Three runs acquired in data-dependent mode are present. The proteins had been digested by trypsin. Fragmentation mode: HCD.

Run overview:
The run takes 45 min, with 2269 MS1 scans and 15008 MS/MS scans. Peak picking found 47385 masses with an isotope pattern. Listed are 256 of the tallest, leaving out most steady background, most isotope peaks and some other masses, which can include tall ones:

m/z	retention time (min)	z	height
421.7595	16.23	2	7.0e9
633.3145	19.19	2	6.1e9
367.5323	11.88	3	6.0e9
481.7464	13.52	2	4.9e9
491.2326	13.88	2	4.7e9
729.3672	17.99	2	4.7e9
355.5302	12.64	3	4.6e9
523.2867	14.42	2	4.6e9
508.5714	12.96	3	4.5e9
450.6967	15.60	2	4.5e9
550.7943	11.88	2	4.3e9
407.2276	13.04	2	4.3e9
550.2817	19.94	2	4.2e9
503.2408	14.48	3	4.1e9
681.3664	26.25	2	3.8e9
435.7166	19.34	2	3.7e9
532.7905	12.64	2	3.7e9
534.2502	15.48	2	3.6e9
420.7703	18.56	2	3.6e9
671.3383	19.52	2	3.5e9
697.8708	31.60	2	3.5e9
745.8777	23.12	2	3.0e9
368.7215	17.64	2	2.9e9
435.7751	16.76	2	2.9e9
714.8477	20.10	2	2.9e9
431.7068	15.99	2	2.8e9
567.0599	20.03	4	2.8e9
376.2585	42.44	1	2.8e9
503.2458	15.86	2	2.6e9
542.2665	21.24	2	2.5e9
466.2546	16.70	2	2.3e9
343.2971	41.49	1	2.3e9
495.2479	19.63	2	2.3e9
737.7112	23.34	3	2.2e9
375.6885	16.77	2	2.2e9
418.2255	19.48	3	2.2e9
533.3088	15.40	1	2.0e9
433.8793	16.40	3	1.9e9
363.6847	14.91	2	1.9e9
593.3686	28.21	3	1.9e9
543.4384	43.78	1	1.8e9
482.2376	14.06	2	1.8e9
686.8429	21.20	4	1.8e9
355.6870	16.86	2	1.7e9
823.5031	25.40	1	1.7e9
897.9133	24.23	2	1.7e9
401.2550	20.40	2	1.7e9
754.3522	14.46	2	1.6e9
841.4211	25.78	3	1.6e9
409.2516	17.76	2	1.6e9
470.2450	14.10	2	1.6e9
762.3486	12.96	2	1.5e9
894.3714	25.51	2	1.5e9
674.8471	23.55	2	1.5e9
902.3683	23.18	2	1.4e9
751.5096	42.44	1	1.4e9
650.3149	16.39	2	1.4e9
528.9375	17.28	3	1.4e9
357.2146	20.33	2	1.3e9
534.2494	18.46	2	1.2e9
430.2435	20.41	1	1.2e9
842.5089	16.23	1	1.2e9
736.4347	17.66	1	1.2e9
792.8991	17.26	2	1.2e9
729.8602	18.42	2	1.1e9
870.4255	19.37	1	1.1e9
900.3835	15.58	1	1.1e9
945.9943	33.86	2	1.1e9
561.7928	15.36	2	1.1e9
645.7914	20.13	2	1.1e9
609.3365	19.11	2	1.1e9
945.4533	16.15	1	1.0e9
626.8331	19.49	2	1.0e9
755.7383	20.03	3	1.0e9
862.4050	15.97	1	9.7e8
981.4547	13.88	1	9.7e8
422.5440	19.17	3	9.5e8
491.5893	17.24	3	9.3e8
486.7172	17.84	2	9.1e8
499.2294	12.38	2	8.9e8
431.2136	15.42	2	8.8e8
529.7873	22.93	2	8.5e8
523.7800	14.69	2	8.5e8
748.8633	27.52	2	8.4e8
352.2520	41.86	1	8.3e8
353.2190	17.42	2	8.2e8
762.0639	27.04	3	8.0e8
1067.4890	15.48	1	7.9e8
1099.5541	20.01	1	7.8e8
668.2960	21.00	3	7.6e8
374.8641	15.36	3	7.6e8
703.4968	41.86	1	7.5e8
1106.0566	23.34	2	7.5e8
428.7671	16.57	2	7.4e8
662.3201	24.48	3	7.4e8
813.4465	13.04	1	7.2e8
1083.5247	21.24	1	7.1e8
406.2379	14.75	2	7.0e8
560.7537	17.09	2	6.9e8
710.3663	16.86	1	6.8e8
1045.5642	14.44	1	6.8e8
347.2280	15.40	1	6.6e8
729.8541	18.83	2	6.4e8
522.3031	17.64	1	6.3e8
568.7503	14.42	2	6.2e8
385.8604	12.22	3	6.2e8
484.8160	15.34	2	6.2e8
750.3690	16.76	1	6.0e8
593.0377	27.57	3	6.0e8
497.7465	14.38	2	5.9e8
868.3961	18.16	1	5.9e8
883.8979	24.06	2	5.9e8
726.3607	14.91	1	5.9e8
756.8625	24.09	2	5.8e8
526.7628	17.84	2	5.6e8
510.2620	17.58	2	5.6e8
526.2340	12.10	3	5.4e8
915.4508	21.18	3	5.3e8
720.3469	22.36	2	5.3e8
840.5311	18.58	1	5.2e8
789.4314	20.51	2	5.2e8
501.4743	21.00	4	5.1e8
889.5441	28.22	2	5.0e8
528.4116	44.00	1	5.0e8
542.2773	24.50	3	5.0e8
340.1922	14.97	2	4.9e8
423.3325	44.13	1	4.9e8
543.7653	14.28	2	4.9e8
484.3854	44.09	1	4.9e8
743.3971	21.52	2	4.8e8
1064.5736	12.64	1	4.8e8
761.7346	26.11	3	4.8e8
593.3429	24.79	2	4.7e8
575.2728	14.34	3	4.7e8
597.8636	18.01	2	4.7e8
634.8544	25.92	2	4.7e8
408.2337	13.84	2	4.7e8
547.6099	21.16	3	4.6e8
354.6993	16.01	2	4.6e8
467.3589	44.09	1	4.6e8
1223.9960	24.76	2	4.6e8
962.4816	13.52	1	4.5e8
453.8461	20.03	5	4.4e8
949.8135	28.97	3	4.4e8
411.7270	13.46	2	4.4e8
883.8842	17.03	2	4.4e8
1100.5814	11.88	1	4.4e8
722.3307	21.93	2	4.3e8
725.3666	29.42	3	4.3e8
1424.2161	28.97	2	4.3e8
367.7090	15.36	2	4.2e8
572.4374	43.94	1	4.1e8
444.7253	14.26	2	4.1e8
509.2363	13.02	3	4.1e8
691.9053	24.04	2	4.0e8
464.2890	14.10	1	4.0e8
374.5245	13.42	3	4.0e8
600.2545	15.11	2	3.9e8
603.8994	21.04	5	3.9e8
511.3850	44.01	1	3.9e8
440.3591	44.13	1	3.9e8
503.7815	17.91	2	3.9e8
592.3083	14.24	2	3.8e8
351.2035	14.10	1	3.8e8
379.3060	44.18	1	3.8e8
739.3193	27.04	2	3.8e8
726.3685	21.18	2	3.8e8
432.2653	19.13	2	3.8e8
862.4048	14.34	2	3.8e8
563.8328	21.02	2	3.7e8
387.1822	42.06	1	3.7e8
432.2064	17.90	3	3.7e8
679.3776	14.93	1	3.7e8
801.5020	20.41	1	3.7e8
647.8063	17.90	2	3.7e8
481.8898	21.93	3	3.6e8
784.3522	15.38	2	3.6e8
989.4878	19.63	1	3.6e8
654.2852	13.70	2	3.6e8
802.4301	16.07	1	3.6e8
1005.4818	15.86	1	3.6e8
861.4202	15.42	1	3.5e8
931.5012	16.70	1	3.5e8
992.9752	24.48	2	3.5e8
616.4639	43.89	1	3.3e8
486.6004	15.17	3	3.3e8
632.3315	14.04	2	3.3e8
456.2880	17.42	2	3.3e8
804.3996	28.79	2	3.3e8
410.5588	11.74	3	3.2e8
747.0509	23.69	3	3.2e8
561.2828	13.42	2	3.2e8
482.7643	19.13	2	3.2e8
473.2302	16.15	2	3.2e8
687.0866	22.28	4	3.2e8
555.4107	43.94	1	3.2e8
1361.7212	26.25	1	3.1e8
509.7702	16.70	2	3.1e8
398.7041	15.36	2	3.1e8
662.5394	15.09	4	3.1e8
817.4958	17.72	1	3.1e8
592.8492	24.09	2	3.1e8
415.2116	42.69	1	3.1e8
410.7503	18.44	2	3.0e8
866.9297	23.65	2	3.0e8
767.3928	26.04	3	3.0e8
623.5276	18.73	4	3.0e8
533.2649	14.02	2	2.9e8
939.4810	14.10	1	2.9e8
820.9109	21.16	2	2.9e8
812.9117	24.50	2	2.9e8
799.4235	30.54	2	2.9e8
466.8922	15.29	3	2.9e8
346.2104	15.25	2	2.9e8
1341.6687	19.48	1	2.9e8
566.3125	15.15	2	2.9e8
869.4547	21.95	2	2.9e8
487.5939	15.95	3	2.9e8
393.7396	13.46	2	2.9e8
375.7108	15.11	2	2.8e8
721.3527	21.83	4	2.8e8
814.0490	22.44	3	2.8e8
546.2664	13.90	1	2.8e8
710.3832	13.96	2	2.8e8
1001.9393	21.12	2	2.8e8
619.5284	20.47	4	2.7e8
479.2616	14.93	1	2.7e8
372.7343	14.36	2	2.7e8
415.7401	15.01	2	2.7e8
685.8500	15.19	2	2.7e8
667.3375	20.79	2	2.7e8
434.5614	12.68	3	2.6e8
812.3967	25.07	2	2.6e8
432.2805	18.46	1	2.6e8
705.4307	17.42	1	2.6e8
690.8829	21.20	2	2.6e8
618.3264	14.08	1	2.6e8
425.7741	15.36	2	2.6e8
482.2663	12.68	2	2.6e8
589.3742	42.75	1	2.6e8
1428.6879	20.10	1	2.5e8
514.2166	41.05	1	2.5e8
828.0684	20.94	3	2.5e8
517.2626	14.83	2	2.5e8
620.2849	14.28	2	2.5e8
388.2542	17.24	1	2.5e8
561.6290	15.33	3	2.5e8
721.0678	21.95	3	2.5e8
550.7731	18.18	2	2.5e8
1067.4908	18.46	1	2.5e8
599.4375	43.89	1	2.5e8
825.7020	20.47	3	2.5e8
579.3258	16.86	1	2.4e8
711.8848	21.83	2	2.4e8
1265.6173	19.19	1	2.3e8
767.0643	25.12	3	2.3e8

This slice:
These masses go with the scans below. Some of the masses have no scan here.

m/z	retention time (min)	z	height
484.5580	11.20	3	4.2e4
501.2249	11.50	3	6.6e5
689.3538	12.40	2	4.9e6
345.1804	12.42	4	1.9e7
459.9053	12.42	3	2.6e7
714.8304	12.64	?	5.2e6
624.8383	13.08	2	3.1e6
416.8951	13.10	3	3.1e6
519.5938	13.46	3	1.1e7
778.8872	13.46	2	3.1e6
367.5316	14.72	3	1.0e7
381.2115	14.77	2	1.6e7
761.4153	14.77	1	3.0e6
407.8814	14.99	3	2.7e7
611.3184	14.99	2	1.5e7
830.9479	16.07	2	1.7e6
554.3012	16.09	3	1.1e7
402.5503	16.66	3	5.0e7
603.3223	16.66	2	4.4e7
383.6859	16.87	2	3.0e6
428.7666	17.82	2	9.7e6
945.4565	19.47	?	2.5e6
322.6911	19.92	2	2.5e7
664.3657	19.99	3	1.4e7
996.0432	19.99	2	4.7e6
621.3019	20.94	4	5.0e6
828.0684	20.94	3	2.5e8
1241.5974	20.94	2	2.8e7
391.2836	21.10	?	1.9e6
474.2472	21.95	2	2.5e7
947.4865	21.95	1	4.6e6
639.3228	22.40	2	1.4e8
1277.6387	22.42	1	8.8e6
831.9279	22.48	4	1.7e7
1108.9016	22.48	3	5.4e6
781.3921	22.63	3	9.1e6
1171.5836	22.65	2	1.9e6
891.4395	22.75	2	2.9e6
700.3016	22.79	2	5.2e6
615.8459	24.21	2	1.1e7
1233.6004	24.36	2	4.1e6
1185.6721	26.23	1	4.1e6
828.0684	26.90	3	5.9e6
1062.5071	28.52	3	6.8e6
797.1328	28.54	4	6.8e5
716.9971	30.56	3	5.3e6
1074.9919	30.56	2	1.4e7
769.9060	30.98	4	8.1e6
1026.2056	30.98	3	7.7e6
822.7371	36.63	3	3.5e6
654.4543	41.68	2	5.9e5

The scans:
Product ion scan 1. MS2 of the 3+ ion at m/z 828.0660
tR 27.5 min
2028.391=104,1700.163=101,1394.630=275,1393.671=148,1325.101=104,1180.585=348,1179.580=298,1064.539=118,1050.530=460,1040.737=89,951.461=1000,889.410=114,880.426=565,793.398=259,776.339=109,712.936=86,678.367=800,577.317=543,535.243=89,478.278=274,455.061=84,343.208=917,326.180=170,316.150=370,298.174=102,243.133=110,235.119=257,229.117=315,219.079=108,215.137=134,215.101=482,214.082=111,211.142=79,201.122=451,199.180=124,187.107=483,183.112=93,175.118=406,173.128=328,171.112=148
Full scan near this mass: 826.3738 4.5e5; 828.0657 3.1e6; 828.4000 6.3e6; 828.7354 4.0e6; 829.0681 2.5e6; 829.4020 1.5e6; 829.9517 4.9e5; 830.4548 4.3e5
First choice: IDGSGQM[+15.9949]AITVDVEVASDTPHPAR
Confidence: 0.99
Peaks accounted for:
175.12 y1 +R
343.21 y3 +PA
577.32 y5 +PH
678.37 y6 +T
793.40 y7 +D
880.43 y8 +S
951.46 y9 +A
1050.53 y10 +V
1179.58 y11 +E
1393.67 y13 +DV
229.12 b2 +ID
776.34 b8
889.41 b9 +I
326.18 y3-NH3
201.12 a2
171.11 internal VA
187.11 internal VD-CO
215.10 internal VD
215.14 internal IT
219.08 internal M[+15.9949]A
235.12 internal PH
316.15 internal TVD
1180.59 y11 M+1

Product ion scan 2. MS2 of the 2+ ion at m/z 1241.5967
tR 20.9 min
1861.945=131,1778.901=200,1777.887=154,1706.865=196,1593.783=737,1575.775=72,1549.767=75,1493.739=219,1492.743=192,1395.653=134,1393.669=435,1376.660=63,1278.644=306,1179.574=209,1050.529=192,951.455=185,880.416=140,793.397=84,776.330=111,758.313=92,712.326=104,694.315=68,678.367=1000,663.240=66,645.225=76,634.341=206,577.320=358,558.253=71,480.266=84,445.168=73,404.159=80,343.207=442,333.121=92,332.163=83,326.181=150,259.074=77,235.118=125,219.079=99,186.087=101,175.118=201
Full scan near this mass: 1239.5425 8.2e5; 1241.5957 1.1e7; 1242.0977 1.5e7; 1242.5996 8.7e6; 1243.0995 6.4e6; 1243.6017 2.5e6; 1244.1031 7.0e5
The same neutral mass as scan 1, in a different charge state, but 7 min earlier. The peaks in common include that scan's y5, y6, y7, y8, y9, y10, y11 and y13.
First choice: IDGSGQM[+15.9949]AITVDVEVASDTPHPAR
Confidence: 0.99
Peaks accounted for:
175.12 y1 +R
343.21 y3 +PA
480.27 y4 +H
577.32 y5 +P
678.37 y6 +T
793.40 y7 +D
880.42 y8 +S
951.46 y9 +A
1050.53 y10 +V
1179.57 y11 +E
1278.64 y12 +V
1393.67 y13 +D
1492.74 y14 +V
1593.78 y15 +T
1706.87 y16 +I
1777.89 y17 +A
558.25 b6
776.33 b8 +M[+15.9949]A
326.18 y3-NH3
1376.66 y13-NH3
1575.78 y15-H2O
712.33 b8-CH4SO
758.31 b8-H2O
186.09 internal GQ
219.08 internal M[+15.9949]A
235.12 internal PH
332.16 internal M[+15.9949]AI
333.12 internal GQM[+15.9949]
404.16 internal GQM[+15.9949]A
1493.74 y14 M+1
1778.90 y17 M+1

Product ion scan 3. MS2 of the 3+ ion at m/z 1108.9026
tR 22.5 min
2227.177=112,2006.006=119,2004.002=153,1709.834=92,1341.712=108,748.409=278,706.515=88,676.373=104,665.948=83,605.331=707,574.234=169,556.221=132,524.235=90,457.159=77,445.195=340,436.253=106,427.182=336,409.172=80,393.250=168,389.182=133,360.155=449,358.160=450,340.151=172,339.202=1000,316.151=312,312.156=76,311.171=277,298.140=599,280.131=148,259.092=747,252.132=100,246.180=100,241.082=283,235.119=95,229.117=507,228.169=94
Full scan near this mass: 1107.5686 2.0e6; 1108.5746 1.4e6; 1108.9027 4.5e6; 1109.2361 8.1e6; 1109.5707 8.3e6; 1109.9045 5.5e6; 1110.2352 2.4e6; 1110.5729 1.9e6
First choice: ESVEEVPLQPVNPHSANRPPVVSDAAPDFVK
Confidence: 0.90
Peaks accounted for:
246.18 y2 +VK
393.25 y3 +F
605.33 y5 +PD
676.37 y6 +A
1341.71 y13
2004.00 y19
316.15 b3 +ESV
445.20 b4 +E
574.23 b5 +E
228.17 y2-H2O
298.14 b3-H2O
427.18 b4-H2O
556.22 b5-H2O
311.17 internal PVN
339.20 internal PLQ
340.15 internal VEE-H2O
358.16 internal VEE
360.16 internal PDF
436.25 internal PLQP

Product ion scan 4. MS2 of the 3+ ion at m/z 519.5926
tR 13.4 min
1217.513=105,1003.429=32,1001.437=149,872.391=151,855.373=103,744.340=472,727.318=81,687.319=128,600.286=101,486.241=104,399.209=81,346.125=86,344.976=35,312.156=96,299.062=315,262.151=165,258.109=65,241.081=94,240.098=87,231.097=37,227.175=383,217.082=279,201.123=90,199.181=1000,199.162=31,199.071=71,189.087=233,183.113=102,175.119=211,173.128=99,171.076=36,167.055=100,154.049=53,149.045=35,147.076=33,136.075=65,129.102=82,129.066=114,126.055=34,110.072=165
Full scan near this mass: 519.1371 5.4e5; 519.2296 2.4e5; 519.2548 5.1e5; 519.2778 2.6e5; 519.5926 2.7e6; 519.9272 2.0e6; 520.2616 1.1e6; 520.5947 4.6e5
First choice: IIISEEQGSNSHSR
Confidence: 0.99
Peaks accounted for:
175.12 y1 +R
262.15 y2 +S
399.21 y3 +H
486.24 y4 +S
600.29 y5 +N
687.32 y6 +S
744.34 y7 +G
872.39 y8 +Q
1001.44 y9 +E
1217.51 y11 +SE
227.18 b2 +II
727.32 y7-NH3
855.37 y8-NH3
199.18 a2
173.13 internal IS-CO
183.11 internal IS-H2O
189.09 internal SE-CO
199.07 internal SE-H2O
201.12 internal IS
217.08 internal SE
240.10 internal EQ-H2O
258.11 internal EQ
346.13 internal SEE
110.07 imm H

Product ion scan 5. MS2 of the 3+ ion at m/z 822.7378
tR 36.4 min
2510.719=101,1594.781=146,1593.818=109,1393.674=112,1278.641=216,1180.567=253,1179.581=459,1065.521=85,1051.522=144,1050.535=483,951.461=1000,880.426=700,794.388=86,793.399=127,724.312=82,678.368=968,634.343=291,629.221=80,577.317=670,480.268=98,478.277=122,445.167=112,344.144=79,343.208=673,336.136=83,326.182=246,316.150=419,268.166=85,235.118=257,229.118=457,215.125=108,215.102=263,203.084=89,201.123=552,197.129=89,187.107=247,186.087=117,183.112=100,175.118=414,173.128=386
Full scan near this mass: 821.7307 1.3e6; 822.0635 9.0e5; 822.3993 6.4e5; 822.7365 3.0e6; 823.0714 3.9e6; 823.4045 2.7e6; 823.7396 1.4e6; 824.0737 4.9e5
Relative to scan 1, this peptide measures about 15.98 Da lighter. The peaks in common include that scan's y5, y6, y7, y8, y9, y10, y11 and y13.
First choice: IDGSGQMAITVDVEVASDTPHPAR
Confidence: 0.99
Peaks accounted for:
175.12 y1 +R
343.21 y3 +PA
480.27 y4 +H
577.32 y5 +P
678.37 y6 +T
793.40 y7 +D
880.43 y8 +S
951.46 y9 +A
1050.54 y10 +V
1179.58 y11 +E
1278.64 y12 +V
1393.67 y13 +D
229.12 b2 +ID
326.18 y3-NH3
201.12 a2
186.09 internal GQ
187.11 internal VD-CO
203.08 internal MA
215.10 internal VD
235.12 internal PH
316.15 internal TVD
344.14 internal DVE

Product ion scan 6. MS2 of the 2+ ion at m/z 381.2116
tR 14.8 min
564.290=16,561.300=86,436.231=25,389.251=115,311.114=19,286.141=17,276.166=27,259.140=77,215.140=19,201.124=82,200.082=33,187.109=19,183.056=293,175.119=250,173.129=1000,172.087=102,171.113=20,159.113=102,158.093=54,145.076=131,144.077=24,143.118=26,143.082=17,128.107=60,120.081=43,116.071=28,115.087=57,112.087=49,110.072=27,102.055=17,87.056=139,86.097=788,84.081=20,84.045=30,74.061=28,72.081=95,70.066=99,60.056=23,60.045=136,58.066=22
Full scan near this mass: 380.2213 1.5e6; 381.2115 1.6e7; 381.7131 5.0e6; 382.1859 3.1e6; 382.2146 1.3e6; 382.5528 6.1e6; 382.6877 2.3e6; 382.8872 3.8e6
First choice: SLGDITR
Confidence: 0.90
Peaks accounted for:
175.12 y1 +R
276.17 y2 +T
389.25 y3 +I
561.30 y5 +GD
201.12 b2 +SL
158.09 y1-NH3
259.14 y2-NH3
60.05 a1
173.13 a2
143.12 internal LG-CO
171.11 internal LG
215.14 internal IT
286.14 internal LGD
74.06 imm T
86.10 imm L/I
112.09 imm R-NH3

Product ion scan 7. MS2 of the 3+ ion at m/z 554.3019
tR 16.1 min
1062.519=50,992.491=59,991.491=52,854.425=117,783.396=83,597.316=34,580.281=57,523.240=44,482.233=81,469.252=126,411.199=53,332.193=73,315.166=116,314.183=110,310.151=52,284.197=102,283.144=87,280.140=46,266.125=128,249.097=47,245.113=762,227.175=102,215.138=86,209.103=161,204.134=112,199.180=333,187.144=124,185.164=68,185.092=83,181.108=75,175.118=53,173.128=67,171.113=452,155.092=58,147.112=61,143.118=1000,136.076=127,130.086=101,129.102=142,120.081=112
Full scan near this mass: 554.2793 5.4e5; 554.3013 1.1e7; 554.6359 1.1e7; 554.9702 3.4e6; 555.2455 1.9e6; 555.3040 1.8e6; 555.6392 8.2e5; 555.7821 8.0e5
First choice: AVLITTAHAWQHQGK
Confidence: 0.99
Peaks accounted for:
147.11 y1 +K
204.13 y2 +G
332.19 y3 +Q
469.25 y4 +H
597.32 y5 +Q
783.40 y6 +W
854.43 y7 +A
991.49 y8 +H
1062.52 y9 +A
171.11 b2 +AV
284.20 b3 +L
129.10 y1-H2O
130.09 y1-NH3
314.18 y3-H2O
315.17 y3-NH3
580.28 y5-NH3
143.12 a2
181.11 internal AH-CO
187.14 internal IT-CO
199.18 internal LI-CO
209.10 internal AH
215.14 internal IT
227.18 internal LI
266.13 internal QH
280.14 internal AHA
310.15 internal TAH
411.20 internal TTAH
523.24 internal HAWQ
992.49 y8 M+1

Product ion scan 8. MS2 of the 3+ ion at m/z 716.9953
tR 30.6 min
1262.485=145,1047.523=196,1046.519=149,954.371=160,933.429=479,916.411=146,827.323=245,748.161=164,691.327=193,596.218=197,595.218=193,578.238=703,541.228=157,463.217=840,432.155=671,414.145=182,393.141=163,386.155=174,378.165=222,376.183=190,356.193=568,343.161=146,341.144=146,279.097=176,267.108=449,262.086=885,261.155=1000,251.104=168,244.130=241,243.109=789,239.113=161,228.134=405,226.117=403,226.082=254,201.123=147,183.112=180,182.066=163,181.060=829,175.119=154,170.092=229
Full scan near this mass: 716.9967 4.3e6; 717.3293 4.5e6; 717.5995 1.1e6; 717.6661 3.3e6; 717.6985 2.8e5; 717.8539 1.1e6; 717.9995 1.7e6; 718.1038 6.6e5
First choice: NM[+15.9949]STYVDYIINQIDSDNK
Confidence: 0.99
Peaks accounted for:
261.16 y2 +NK
376.18 y3 +D
463.22 y4 +S
578.24 y5 +D
691.33 y6 +I
933.43 y8 +NQ
1046.52 y9 +I
262.09 b2 +NM[+15.9949]
827.32 b7
244.13 y2-NH3
916.41 y8-NH3
432.16 b4-H2O
595.22 b5-H2O
228.13 internal IN
243.11 internal NQ
251.10 internal DY-CO
279.10 internal DY
356.19 internal INQ
378.17 internal YVD
541.23 internal YVDY
1047.52 y9 M+1

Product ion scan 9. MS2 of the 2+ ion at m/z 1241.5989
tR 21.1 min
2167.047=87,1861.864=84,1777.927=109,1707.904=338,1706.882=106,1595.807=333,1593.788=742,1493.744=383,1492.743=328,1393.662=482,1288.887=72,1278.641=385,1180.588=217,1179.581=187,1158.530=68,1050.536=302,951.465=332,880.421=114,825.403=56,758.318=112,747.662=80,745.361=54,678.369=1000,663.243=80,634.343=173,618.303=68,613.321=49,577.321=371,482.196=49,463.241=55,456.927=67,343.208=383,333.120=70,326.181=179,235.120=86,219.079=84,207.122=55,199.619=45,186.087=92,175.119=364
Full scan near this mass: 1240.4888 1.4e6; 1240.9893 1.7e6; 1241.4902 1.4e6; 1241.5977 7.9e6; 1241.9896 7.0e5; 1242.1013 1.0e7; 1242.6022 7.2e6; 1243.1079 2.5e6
The same precursor as scan 2 and at about the same time. Recurring here: that scan's y9, y10, y11, y12, y13, y14, y15 and y16.
First choice: IDGSGQM[+15.9949]AITVDVEVASDTPHPAR
Confidence: 0.99
Peaks accounted for:
175.12 y1 +R
343.21 y3 +PA
577.32 y5 +PH
678.37 y6 +T
880.42 y8 +SD
951.47 y9 +A
1050.54 y10 +V
1179.58 y11 +E
1278.64 y12 +V
1393.66 y13 +D
1492.74 y14 +V
1593.79 y15 +T
1706.88 y16 +I
1777.93 y17 +A
326.18 y3-NH3
463.24 y4-NH3
758.32 b8-H2O
186.09 internal GQ
207.12 internal PH-CO
219.08 internal M[+15.9949]A
235.12 internal PH
333.12 internal GQM[+15.9949]
1180.59 y11 M+1
1493.74 y14 M+1

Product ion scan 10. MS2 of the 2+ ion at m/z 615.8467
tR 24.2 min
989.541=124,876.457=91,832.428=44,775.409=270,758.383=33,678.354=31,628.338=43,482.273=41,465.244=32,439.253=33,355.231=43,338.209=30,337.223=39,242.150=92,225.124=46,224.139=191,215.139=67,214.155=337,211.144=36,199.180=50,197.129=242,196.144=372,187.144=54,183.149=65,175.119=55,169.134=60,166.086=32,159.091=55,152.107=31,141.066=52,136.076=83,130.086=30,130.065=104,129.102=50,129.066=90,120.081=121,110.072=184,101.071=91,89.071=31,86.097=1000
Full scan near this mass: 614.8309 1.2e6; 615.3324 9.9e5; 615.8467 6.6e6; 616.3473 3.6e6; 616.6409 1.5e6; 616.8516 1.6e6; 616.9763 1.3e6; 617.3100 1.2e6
First choice: QLLTPLRDQF
Confidence: 0.99
Peaks accounted for:
166.09 y1 +F
678.35 y5
775.41 y6 +P
876.46 y7 +T
989.54 y8 +L
242.15 b2 +QL
355.23 b3 +L
758.38 y6-NH3
224.14 b2-H2O
225.12 b2-NH3
337.22 b3-H2O
338.21 b3-NH3
439.25 b4-NH3
101.07 a1
214.16 a2
183.15 internal PL-CO
187.14 internal LT-CO
197.13 internal LT-H2O
211.14 internal PL
215.14 internal LT
482.27 internal PLRD
86.10 imm L/I
120.08 imm F

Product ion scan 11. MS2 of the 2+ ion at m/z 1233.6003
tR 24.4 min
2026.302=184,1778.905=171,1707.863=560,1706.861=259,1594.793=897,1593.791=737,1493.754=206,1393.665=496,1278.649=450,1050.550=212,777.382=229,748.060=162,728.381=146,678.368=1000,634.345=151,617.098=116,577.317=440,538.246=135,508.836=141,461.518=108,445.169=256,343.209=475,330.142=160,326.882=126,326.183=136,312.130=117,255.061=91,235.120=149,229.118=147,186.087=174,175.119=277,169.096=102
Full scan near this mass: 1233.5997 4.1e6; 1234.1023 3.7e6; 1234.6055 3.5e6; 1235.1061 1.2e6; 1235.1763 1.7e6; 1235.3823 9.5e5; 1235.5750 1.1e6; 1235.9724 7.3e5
Same neutral mass as scan 5, in a different charge state, but 12 min earlier. Recurring here: scan 5's b2, y1, y3, y5, y6, y10, y12 and y13.
First choice: IDGSGQMAITVDVEVASDTPHPAR
Confidence: 0.90
Peaks accounted for:
175.12 y1 +R
343.21 y3 +PA
577.32 y5 +PH
678.37 y6 +T
1050.55 y10
1278.65 y12 +VE
1393.67 y13 +D
1593.79 y15 +TV
1706.86 y16 +I
229.12 b2 +ID
326.18 y3-NH3
169.10 internal PA
186.09 internal GQ
235.12 internal PH
330.14 internal GSGQ
1594.79 y15 M+1

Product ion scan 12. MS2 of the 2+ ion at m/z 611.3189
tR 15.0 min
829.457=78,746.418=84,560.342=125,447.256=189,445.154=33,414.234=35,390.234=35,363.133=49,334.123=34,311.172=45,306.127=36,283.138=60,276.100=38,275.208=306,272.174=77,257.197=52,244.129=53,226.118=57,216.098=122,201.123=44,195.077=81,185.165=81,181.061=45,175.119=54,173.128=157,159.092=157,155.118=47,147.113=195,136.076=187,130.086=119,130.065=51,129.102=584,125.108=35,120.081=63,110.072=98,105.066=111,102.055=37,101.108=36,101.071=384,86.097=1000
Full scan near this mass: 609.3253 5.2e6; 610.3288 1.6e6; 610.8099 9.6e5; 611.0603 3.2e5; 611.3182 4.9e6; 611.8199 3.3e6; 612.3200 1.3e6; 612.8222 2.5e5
First choice: LSQM[+15.9949]WIGDKK
Confidence: 0.99
Peaks accounted for:
147.11 y1 +K
275.21 y2 +K
390.23 y3 +D
447.26 y4 +G
560.34 y5 +I
746.42 y6 +W
201.12 b2 +LS
129.10 y1-H2O
130.09 y1-NH3
257.20 y2-H2O
829.46 y7-CH4SO
311.17 b3-H2O
173.13 a2
216.10 internal SQ
244.13 internal DK
276.10 internal QM[+15.9949]
306.13 internal M[+15.9949]W-CO
334.12 internal M[+15.9949]W
363.13 internal SQM[+15.9949]
414.23 internal IGDK
86.10 imm L/I
101.07 imm Q
101.11 imm K
159.09 imm W

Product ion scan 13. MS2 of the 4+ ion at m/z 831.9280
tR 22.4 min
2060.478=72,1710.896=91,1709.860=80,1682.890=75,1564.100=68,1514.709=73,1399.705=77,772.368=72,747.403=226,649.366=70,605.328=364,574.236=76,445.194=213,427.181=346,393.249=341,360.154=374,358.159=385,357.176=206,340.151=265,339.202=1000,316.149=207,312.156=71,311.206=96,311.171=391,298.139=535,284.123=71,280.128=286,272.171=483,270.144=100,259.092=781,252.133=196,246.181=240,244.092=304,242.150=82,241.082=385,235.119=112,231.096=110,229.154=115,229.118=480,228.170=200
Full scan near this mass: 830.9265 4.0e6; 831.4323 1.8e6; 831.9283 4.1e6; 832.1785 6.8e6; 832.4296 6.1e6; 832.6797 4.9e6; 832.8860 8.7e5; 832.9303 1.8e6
Same neutral mass as scan 3, in a different charge state and at about the same time. The peaks in common include that scan's b3, b4, b5, y2, y3 and y5.
First choice: ESVEEVPLQPVNPHSANRPPVVSDAAPDFVK
Confidence: 0.90
Peaks accounted for:
246.18 y2 +VK
393.25 y3 +F
605.33 y5 +PD
747.40 y7 +AA
1682.89 y16
316.15 b3 +ESV
445.19 b4 +E
574.24 b5 +E
228.17 y2-H2O
229.15 y2-NH3
298.14 b3-H2O
427.18 b4-H2O
284.12 internal APD
311.17 internal PVN
339.20 internal PLQ
340.15 internal VEE-H2O
358.16 internal VEE
360.15 internal PDF
649.37 internal PLQPVN

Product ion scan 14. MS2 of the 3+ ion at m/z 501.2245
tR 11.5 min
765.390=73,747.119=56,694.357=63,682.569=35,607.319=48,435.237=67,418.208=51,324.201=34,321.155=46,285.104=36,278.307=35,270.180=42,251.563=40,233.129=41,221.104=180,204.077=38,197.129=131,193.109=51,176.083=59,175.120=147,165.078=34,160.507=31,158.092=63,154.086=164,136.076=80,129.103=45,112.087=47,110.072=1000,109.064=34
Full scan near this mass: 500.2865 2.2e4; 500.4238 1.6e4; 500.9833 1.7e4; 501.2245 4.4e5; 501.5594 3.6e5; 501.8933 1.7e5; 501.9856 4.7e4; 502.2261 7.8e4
First choice: M[+15.9949]HGGSHNASTAPYR
Confidence: 0.90
Peaks accounted for:
175.12 y1 +R
435.24 y3 +PY
607.32 y5 +TA
694.36 y6 +S
765.39 y7 +A
285.10 b2 +M[+15.9949]H
158.09 y1-NH3
321.16 y2-NH3
418.21 y3-NH3
221.10 b2-CH4SO
110.07 imm H
112.09 imm R-NH3
136.08 imm Y

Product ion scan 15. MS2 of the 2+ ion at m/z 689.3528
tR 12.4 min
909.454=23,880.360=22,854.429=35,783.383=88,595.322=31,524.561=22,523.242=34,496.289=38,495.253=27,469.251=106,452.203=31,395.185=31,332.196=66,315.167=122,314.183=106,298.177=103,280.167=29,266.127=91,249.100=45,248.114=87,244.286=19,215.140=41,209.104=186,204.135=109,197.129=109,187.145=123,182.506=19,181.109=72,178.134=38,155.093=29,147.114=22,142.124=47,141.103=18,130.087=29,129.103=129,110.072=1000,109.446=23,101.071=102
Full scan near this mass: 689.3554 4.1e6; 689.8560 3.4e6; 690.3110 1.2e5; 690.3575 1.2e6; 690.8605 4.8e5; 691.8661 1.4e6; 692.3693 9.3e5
Relative to scan 7, the neutral mass is about 283.19 Da lighter. Recurring here: that scan's y1, y2, y3, y4, y6 and y7.
First choice: ITTAHAWQHQGK
Confidence: 0.99
Peaks accounted for:
147.11 y1 +K
204.14 y2 +G
332.20 y3 +Q
469.25 y4 +H
783.38 y6 +WQ
854.43 y7 +A
215.14 b2 +IT
595.32 b6
909.45 b8 +WQ
129.10 y1-H2O
130.09 y1-NH3
314.18 y3-H2O
315.17 y3-NH3
523.24 y9-NH3²⁺
197.13 b2-H2O
298.18 b3-H2O
187.15 a2
181.11 internal AH-CO
209.10 internal AH
266.13 internal QH
395.19 internal HAW
452.20 internal WQH
101.07 imm Q
110.07 imm H

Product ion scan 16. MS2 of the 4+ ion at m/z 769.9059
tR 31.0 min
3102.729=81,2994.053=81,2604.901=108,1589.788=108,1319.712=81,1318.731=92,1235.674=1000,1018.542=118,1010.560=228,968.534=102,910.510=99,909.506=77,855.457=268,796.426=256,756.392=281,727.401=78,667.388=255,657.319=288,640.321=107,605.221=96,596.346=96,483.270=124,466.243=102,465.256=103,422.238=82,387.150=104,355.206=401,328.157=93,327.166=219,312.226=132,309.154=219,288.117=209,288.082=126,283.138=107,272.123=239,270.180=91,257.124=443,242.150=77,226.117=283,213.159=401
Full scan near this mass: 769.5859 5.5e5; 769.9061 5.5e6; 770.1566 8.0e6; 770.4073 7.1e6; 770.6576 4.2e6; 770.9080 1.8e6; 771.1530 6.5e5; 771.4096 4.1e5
First choice: GAQATDIVVLVVAADDGVM[+15.9949]PQTIEAIQHAK
Confidence: 0.90
Peaks accounted for:
355.21 y3 +HAK
483.27 y4 +Q
596.35 y5 +I
667.39 y6 +A
796.43 y7 +E
909.51 y8 +I
1010.56 y9 +T
1235.67 y11 +PQ
257.12 b3 +GAQ
328.16 b4 +A
657.32 b7 +TDI
756.39 b8 +V
855.46 b9 +V
968.53 b10 +L
465.26 y4-H2O
466.24 y4-NH3
213.16 internal IV
226.12 internal PQ
242.15 internal IQ
270.18 internal VVA
272.12 internal DGV
288.08 internal DDG
288.12 internal ATD
309.15 internal PQT-H2O
312.23 internal IVV
327.17 internal PQT
387.15 internal DDGV

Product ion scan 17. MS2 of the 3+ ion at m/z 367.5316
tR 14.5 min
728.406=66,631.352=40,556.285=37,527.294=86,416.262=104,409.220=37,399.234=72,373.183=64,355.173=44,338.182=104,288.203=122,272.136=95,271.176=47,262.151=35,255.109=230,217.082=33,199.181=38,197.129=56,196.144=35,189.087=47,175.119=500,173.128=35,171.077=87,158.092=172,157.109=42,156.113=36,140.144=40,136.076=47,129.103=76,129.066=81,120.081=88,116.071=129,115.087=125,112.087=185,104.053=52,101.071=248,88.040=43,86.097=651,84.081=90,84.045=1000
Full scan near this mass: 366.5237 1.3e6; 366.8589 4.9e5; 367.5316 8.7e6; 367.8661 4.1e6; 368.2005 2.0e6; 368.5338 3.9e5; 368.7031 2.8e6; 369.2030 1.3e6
First choice: TDRPSQQLR
Confidence: 0.99
Peaks accounted for:
175.12 y1 +R
288.20 y2 +L
416.26 y3 +Q
631.35 y5 +SQ
728.41 y6 +P
217.08 b2 +TD
373.18 b3 +R
157.11 y1-H2O
158.09 y1-NH3
271.18 y2-NH3
399.23 y3-NH3
527.29 y4-NH3
355.17 b3-H2O
189.09 a2
272.14 internal DR
84.05 imm Q-NH3
86.10 imm L/I
88.04 imm D
101.07 imm Q
112.09 imm R-NH3

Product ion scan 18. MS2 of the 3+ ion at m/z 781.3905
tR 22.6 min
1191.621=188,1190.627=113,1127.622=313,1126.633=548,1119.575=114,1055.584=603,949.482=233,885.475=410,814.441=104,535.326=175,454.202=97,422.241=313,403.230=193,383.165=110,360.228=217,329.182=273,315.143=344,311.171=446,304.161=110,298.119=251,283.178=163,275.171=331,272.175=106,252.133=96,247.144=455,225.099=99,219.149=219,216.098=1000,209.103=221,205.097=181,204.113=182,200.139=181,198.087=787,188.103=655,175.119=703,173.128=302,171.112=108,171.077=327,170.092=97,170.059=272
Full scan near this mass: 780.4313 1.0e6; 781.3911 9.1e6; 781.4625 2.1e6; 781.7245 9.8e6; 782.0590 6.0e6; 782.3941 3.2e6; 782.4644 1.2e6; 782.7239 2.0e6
First choice: NTLWQVGTDHAGIATQM[+15.9949]VVER
Confidence: 0.90
Peaks accounted for:
175.12 y1 +R
304.16 y2 +E
403.23 y3 +V
949.48 y8
1119.58 y10 +GI
1190.63 y11 +A
216.10 b2 +NT
329.18 b3 +L
814.44 y7-CH4SO
885.48 y8-CH4SO
1055.58 y10-CH4SO
198.09 b2-H2O
311.17 b3-H2O
188.10 a2

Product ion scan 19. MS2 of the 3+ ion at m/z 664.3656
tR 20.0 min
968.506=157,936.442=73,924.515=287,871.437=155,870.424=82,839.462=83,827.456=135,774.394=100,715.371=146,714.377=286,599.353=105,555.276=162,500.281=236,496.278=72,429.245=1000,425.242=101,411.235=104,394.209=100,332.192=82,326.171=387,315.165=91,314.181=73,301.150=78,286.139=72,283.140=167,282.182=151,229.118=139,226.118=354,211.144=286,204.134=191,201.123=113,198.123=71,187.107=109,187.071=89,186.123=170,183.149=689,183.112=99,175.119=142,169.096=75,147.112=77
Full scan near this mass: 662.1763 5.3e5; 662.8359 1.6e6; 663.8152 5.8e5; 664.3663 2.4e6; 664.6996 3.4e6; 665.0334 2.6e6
First choice: LDGKPLASGEVPLDVAPQGK
Confidence: 0.99
Peaks accounted for:
147.11 y1 +K
204.13 y2 +G
332.19 y3 +Q
429.25 y4 +P
500.28 y5 +A
599.35 y6 +V
714.38 y7 +D
827.46 y8 +L
924.52 y9 +P
229.12 b2 +LD
286.14 b3 +G
839.46 b9
968.51 b10 +E
186.12 y2-H2O
187.11 y2-NH3
314.18 y3-H2O
315.17 y3-NH3
411.24 y4-H2O
201.12 a2
169.10 internal AP
183.15 internal PL-CO
187.07 internal GE
198.12 internal PQ-CO
211.14 internal PL
226.12 internal PQ
282.18 internal PLA
283.14 internal PQG
301.15 internal DGK
326.17 internal EVP
425.24 internal VPLD
496.28 internal PLDVA
555.28 internal PLASGE

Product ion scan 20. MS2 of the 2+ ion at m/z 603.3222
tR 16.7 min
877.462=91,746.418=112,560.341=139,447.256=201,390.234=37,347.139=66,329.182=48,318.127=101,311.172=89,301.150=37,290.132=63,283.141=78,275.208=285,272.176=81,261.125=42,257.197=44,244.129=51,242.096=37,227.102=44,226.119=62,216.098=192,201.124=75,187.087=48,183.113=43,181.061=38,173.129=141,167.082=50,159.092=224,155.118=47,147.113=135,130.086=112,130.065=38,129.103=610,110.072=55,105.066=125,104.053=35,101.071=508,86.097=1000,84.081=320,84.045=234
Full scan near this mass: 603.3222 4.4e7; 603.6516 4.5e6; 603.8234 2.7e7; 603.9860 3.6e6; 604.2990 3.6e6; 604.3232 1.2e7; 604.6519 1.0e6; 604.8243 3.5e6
Compared with scan 12, this peptide measures about 15.99 Da lighter. Recurring here: that scan's b2, y1, y2, y3, y4, y5 and y6.
First choice: LSQMWIGDKK
Confidence: 0.99
Peaks accounted for:
147.11 y1 +K
275.21 y2 +K
390.23 y3 +D
447.26 y4 +G
560.34 y5 +I
746.42 y6 +W
877.46 y7 +M
201.12 b2 +LS
329.18 b3 +Q
129.10 y1-H2O
130.09 y1-NH3
257.20 y2-H2O
183.11 b2-H2O
311.17 b3-H2O
173.13 a2
216.10 internal SQ
244.13 internal DK
290.13 internal MW-CO
301.15 internal GDK
318.13 internal MW
347.14 internal SQM
84.05 imm Q-NH3
84.08 imm K-NH3
86.10 imm L/I
101.07 imm Q
104.05 imm M
159.09 imm W

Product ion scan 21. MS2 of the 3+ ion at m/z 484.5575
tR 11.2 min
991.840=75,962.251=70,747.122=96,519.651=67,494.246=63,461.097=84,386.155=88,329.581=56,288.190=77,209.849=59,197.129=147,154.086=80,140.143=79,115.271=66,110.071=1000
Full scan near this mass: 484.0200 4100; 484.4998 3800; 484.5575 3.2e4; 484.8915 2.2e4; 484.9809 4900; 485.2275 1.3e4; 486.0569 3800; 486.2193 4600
First choice: THEYNRSMDVIS
Confidence: 0.50
Other possibilities: other (0.50)
Peaks accounted for:
110.07 imm H

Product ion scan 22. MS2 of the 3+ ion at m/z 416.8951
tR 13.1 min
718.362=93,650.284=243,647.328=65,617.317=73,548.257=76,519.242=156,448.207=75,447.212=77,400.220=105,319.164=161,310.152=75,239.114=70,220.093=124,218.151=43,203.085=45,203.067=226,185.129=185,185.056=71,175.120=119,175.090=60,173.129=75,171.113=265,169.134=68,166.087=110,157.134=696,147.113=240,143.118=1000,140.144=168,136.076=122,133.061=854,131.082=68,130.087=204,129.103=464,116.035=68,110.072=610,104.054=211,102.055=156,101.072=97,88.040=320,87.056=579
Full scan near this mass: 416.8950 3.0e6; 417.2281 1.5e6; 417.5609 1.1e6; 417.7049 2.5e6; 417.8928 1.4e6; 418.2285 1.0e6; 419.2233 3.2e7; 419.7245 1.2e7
First choice: AVTAHHTVLVSN
Confidence: 0.99
Peaks accounted for:
133.06 y1 +N
220.09 y2 +S
319.16 y3 +V
171.11 b2 +AV
617.32 b6
718.36 b7 +T
116.04 y1-NH3
203.07 y2-NH3
400.22 b8-H2O²⁺
143.12 a2
239.11 internal HT
310.15 internal TAH
447.21 internal TAHH
87.06 imm N
110.07 imm H

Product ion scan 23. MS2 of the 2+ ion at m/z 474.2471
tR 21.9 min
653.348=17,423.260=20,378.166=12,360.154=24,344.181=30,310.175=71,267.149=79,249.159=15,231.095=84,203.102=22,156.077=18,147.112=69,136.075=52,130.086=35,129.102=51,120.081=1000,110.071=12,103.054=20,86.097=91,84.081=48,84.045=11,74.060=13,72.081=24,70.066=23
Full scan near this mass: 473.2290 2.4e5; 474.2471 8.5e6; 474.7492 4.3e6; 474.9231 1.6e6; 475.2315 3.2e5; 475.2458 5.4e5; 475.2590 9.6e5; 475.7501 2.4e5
First choice: FFTELYK
Confidence: 0.99
Peaks accounted for:
147.11 y1 +K
310.18 y2 +Y
423.26 y3 +L
653.35 y5 +TE
129.10 y1-H2O
130.09 y1-NH3
267.15 a2
203.10 internal TE-CO
231.10 internal TE
344.18 internal TEL
360.15 internal FTE-H2O
378.17 internal FTE
74.06 imm T
84.05 imm E-H2O
84.08 imm K-NH3
86.10 imm L/I
120.08 imm F
136.08 imm Y

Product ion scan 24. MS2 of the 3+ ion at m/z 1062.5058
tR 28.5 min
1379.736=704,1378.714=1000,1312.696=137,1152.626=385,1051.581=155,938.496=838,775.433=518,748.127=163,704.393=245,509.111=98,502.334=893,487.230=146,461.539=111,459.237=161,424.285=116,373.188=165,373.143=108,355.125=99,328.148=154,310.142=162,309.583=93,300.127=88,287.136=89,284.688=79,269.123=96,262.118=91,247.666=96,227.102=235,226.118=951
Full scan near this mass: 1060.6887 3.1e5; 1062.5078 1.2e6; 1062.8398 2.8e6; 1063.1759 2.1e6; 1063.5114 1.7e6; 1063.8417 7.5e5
First choice: AQSYSNEELNNAPQFNPETLYASDTLIR
Confidence: 0.90
Peaks accounted for:
502.33 y4
704.39 y6 +SD
775.43 y7 +A
938.50 y8 +Y
1051.58 y9 +L
1152.63 y10 +T
1378.71 y12 +PE
287.14 b3 +AQS
269.12 b3-H2O
226.12 internal PQ
227.10 internal PE
262.12 internal FN
310.14 internal PET-H2O
328.15 internal PET
373.19 internal PQF
487.23 internal PQFN

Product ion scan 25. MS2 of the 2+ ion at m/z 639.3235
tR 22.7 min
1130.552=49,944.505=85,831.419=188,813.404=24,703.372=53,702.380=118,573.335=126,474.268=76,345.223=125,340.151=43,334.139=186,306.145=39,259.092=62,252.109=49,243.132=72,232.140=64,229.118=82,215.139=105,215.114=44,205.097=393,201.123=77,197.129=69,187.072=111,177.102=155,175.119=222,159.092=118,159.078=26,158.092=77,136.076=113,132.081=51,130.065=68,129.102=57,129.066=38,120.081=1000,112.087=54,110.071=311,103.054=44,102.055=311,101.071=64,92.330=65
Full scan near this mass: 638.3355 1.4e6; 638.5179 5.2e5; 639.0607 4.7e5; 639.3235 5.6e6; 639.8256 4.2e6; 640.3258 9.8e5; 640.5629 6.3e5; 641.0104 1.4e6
First choice: FGEIEEVELGR
Confidence: 0.99
Peaks accounted for:
175.12 y1 +R
232.14 y2 +G
345.22 y3 +L
474.27 y4 +E
573.34 y5 +V
702.38 y6 +E
831.42 y7 +E
944.51 y8 +I
205.10 b2 +FG
334.14 b3 +E
158.09 y1-NH3
215.11 y2-NH3
813.40 y7-H2O
177.10 a2
306.15 a3
159.08 internal GE-CO
187.07 internal GE
201.12 internal EV-CO
215.14 internal EI-CO
229.12 internal EV
243.13 internal EI
259.09 internal EE
102.06 imm E
112.09 imm R-NH3
120.08 imm F

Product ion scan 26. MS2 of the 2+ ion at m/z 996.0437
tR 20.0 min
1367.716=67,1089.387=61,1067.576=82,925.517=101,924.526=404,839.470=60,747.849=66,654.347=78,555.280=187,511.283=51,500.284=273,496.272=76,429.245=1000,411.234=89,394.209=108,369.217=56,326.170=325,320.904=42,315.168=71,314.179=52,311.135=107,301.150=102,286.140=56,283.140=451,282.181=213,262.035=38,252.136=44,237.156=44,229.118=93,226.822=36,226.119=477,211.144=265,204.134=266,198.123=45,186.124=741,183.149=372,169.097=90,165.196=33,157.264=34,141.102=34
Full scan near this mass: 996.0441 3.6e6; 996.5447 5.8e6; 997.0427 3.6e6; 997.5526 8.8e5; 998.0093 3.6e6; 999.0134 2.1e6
The same neutral mass as scan 19, at another charge and at about the same time. The peaks in common include scan 19's b2, b3, b9, y2, y4, y5 and y9.
First choice: LDGKPLASGEVPLDVAPQGK
Confidence: 0.90
Peaks accounted for:
204.13 y2 +GK
429.25 y4 +PQ
500.28 y5 +A
924.53 y9
1367.72 y14
229.12 b2 +LD
286.14 b3 +G
511.28 b5 +KP
839.47 b9
1067.58 b11 +EV
186.12 y2-H2O
315.17 y3-NH3
411.23 y4-H2O
282.18 internal PLA
283.14 internal PQG
301.15 internal DGK
326.17 internal EVP
369.22 internal PLAS
555.28 internal PLASGE

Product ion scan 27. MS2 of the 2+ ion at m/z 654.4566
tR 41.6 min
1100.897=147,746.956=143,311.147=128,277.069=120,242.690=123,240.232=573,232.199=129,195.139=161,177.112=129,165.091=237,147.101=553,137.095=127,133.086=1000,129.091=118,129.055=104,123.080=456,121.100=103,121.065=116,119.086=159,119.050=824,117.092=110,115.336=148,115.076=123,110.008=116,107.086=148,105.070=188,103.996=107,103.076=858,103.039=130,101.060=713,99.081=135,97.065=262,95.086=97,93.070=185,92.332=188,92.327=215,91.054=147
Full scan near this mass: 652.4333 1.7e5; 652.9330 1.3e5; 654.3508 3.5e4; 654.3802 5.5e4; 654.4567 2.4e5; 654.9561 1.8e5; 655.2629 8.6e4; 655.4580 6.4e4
First choice: not identified

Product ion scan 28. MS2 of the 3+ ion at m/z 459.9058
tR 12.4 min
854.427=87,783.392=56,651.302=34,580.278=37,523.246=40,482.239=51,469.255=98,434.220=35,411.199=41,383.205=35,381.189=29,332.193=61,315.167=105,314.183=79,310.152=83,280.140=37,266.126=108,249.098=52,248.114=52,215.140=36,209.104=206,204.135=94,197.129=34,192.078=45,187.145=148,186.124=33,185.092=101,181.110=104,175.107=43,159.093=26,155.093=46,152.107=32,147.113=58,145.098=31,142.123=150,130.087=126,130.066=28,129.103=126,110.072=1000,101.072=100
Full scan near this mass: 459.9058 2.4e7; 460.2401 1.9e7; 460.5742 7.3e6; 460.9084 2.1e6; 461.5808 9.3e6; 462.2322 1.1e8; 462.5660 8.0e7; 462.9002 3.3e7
The same neutral mass as scan 15, at another charge and at about the same time. The peaks in common include scan 15's b2, y1, y2, y3, y4, y6 and y7.
First choice: ITTAHAWQHQGK
Confidence: 0.99
Peaks accounted for:
147.11 y1 +K
204.14 y2 +G
332.19 y3 +Q
469.26 y4 +H
783.39 y6 +WQ
854.43 y7 +A
215.14 b2 +IT
129.10 y1-H2O
130.09 y1-NH3
186.12 y2-H2O
314.18 y3-H2O
315.17 y3-NH3
197.13 b2-H2O
187.15 a2
181.11 internal AH-CO
209.10 internal AH
266.13 internal QH
280.14 internal AHA
310.15 internal TAH
381.19 internal TAHA
411.20 internal TTAH
523.25 internal HAWQ
101.07 imm Q
110.07 imm H
159.09 imm W

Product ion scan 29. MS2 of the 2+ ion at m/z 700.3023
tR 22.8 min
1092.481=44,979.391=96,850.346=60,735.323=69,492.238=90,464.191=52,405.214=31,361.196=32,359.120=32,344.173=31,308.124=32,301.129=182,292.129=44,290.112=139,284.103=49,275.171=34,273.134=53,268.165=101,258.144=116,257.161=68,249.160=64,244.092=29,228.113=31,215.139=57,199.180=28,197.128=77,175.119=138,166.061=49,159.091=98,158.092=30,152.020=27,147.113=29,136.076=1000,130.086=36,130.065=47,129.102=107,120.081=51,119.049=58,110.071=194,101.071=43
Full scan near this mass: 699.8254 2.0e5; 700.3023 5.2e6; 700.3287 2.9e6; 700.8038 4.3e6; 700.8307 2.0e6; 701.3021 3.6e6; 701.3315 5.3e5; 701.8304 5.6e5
First choice: GSYLEDQDMWR
Confidence: 0.99
Peaks accounted for:
175.12 y1 +R
361.20 y2 +W
492.24 y3 +M
735.32 y5 +QD
850.35 y6 +D
979.39 y7 +E
1092.48 y8 +L
308.12 b3 +GSY
158.09 y1-NH3
344.17 y2-NH3
290.11 b3-H2O
244.09 internal DQ
359.12 internal DQD
101.07 imm Q
136.08 imm Y
159.09 imm W

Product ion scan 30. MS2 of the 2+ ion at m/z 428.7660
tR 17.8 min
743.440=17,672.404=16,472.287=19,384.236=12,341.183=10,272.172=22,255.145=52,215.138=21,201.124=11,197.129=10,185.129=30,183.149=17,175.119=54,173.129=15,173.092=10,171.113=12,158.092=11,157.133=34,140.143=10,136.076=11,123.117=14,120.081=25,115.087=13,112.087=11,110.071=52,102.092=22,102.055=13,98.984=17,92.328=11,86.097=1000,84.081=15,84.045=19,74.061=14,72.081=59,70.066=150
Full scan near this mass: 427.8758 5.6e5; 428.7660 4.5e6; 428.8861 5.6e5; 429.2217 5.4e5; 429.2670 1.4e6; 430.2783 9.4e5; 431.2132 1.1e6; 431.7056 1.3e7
First choice: VTIASLPR
Confidence: 0.45
Other possibilities: LASVLTPR (0.10); other (0.45)
The fragments do not clearly separate these candidates.
Fragments explained for the first candidate:
175.12 y1 +R
272.17 y2 +P
472.29 y4 +SL
201.12 b2 +VT
158.09 y1-NH3
255.15 y2-NH3
173.13 a2
157.13 internal IA-CO
185.13 internal IA
197.13 internal TI-H2O
215.14 internal TI
70.07 imm P
72.08 imm V
74.06 imm T
86.10 imm L/I
112.09 imm R-NH3

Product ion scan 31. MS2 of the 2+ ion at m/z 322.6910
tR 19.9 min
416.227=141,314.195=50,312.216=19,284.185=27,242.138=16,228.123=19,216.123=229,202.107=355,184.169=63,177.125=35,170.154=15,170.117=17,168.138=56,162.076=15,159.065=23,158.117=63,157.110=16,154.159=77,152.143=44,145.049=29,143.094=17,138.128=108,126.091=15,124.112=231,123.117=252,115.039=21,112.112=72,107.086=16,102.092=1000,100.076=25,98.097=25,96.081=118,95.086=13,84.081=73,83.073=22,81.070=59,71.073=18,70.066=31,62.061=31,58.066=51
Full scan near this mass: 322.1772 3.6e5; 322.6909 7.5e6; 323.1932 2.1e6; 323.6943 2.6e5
First choice: no reliable match

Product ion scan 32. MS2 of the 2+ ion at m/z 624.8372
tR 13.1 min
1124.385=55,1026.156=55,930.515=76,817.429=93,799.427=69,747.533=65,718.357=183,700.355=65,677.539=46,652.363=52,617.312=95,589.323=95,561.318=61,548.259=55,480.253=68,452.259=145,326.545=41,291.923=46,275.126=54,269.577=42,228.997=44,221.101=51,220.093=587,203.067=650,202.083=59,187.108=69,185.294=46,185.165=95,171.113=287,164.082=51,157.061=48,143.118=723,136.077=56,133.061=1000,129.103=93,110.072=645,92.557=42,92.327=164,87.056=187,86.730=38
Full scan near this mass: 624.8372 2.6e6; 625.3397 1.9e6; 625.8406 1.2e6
The same neutral mass as scan 22, at another charge and at about the same time. Shared peaks include scan 22's b2, b6, b7, y1 and y2.
First choice: AVTAHHTVLVSN
Confidence: 0.99
Peaks accounted for:
133.06 y1 +N
220.09 y2 +S
589.32 y11²⁺
171.11 b2 +AV
480.25 b5 +TAH
617.31 b6 +H
718.36 b7 +T
817.43 b8 +V
930.52 b9 +L
202.08 y2-H2O
203.07 y2-NH3
700.36 b7-H2O
799.43 b8-H2O
143.12 a2
452.26 a5
187.11 internal VS
275.13 internal HH
87.06 imm N
110.07 imm H

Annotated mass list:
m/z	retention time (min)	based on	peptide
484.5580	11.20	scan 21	THEYNRSMDVIS (only a guess)
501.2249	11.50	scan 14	M[+15.9949]HGGSHNASTAPYR
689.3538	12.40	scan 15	ITTAHAWQHQGK
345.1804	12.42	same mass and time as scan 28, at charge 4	ITTAHAWQHQGK
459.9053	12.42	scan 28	ITTAHAWQHQGK
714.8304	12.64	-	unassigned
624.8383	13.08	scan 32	AVTAHHTVLVSN
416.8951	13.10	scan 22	AVTAHHTVLVSN
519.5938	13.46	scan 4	IIISEEQGSNSHSR
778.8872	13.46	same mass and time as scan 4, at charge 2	IIISEEQGSNSHSR
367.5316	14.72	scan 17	TDRPSQQLR
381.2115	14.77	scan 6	SLGDITR
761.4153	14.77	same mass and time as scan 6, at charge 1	SLGDITR
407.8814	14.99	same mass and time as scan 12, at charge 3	LSQM[+15.9949]WIGDKK
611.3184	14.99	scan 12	LSQM[+15.9949]WIGDKK
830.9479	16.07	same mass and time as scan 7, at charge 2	AVLITTAHAWQHQGK
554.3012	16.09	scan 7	AVLITTAHAWQHQGK
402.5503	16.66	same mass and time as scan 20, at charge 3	LSQMWIGDKK
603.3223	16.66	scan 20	LSQMWIGDKK
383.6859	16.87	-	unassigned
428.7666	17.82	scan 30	VTIASLPR (only a guess)
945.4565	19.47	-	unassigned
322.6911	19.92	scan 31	unassigned
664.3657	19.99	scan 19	LDGKPLASGEVPLDVAPQGK
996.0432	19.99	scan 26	LDGKPLASGEVPLDVAPQGK
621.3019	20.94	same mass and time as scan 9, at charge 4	IDGSGQM[+15.9949]AITVDVEVASDTPHPAR
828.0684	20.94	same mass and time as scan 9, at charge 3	IDGSGQM[+15.9949]AITVDVEVASDTPHPAR
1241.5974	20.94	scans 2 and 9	IDGSGQM[+15.9949]AITVDVEVASDTPHPAR
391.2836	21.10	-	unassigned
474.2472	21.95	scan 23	FFTELYK
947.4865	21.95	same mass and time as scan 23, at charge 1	FFTELYK
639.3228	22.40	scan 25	FGEIEEVELGR
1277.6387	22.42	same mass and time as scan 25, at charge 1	FGEIEEVELGR
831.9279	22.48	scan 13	ESVEEVPLQPVNPHSANRPPVVSDAAPDFVK
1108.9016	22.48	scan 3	ESVEEVPLQPVNPHSANRPPVVSDAAPDFVK
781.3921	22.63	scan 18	NTLWQVGTDHAGIATQM[+15.9949]VVER
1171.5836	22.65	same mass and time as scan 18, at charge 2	NTLWQVGTDHAGIATQM[+15.9949]VVER
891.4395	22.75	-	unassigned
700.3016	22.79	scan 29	GSYLEDQDMWR
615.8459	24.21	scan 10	QLLTPLRDQF
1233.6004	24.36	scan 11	IDGSGQMAITVDVEVASDTPHPAR
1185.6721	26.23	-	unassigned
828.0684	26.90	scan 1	IDGSGQM[+15.9949]AITVDVEVASDTPHPAR
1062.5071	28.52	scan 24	AQSYSNEELNNAPQFNPETLYASDTLIR
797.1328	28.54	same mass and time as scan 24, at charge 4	AQSYSNEELNNAPQFNPETLYASDTLIR
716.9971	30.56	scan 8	NM[+15.9949]STYVDYIINQIDSDNK
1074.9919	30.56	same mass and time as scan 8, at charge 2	NM[+15.9949]STYVDYIINQIDSDNK
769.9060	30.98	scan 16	GAQATDIVVLVVAADDGVM[+15.9949]PQTIEAIQHAK
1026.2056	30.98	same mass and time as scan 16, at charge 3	GAQATDIVVLVVAADDGVM[+15.9949]PQTIEAIQHAK
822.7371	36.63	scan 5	IDGSGQMAITVDVEVASDTPHPAR
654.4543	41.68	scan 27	unassigned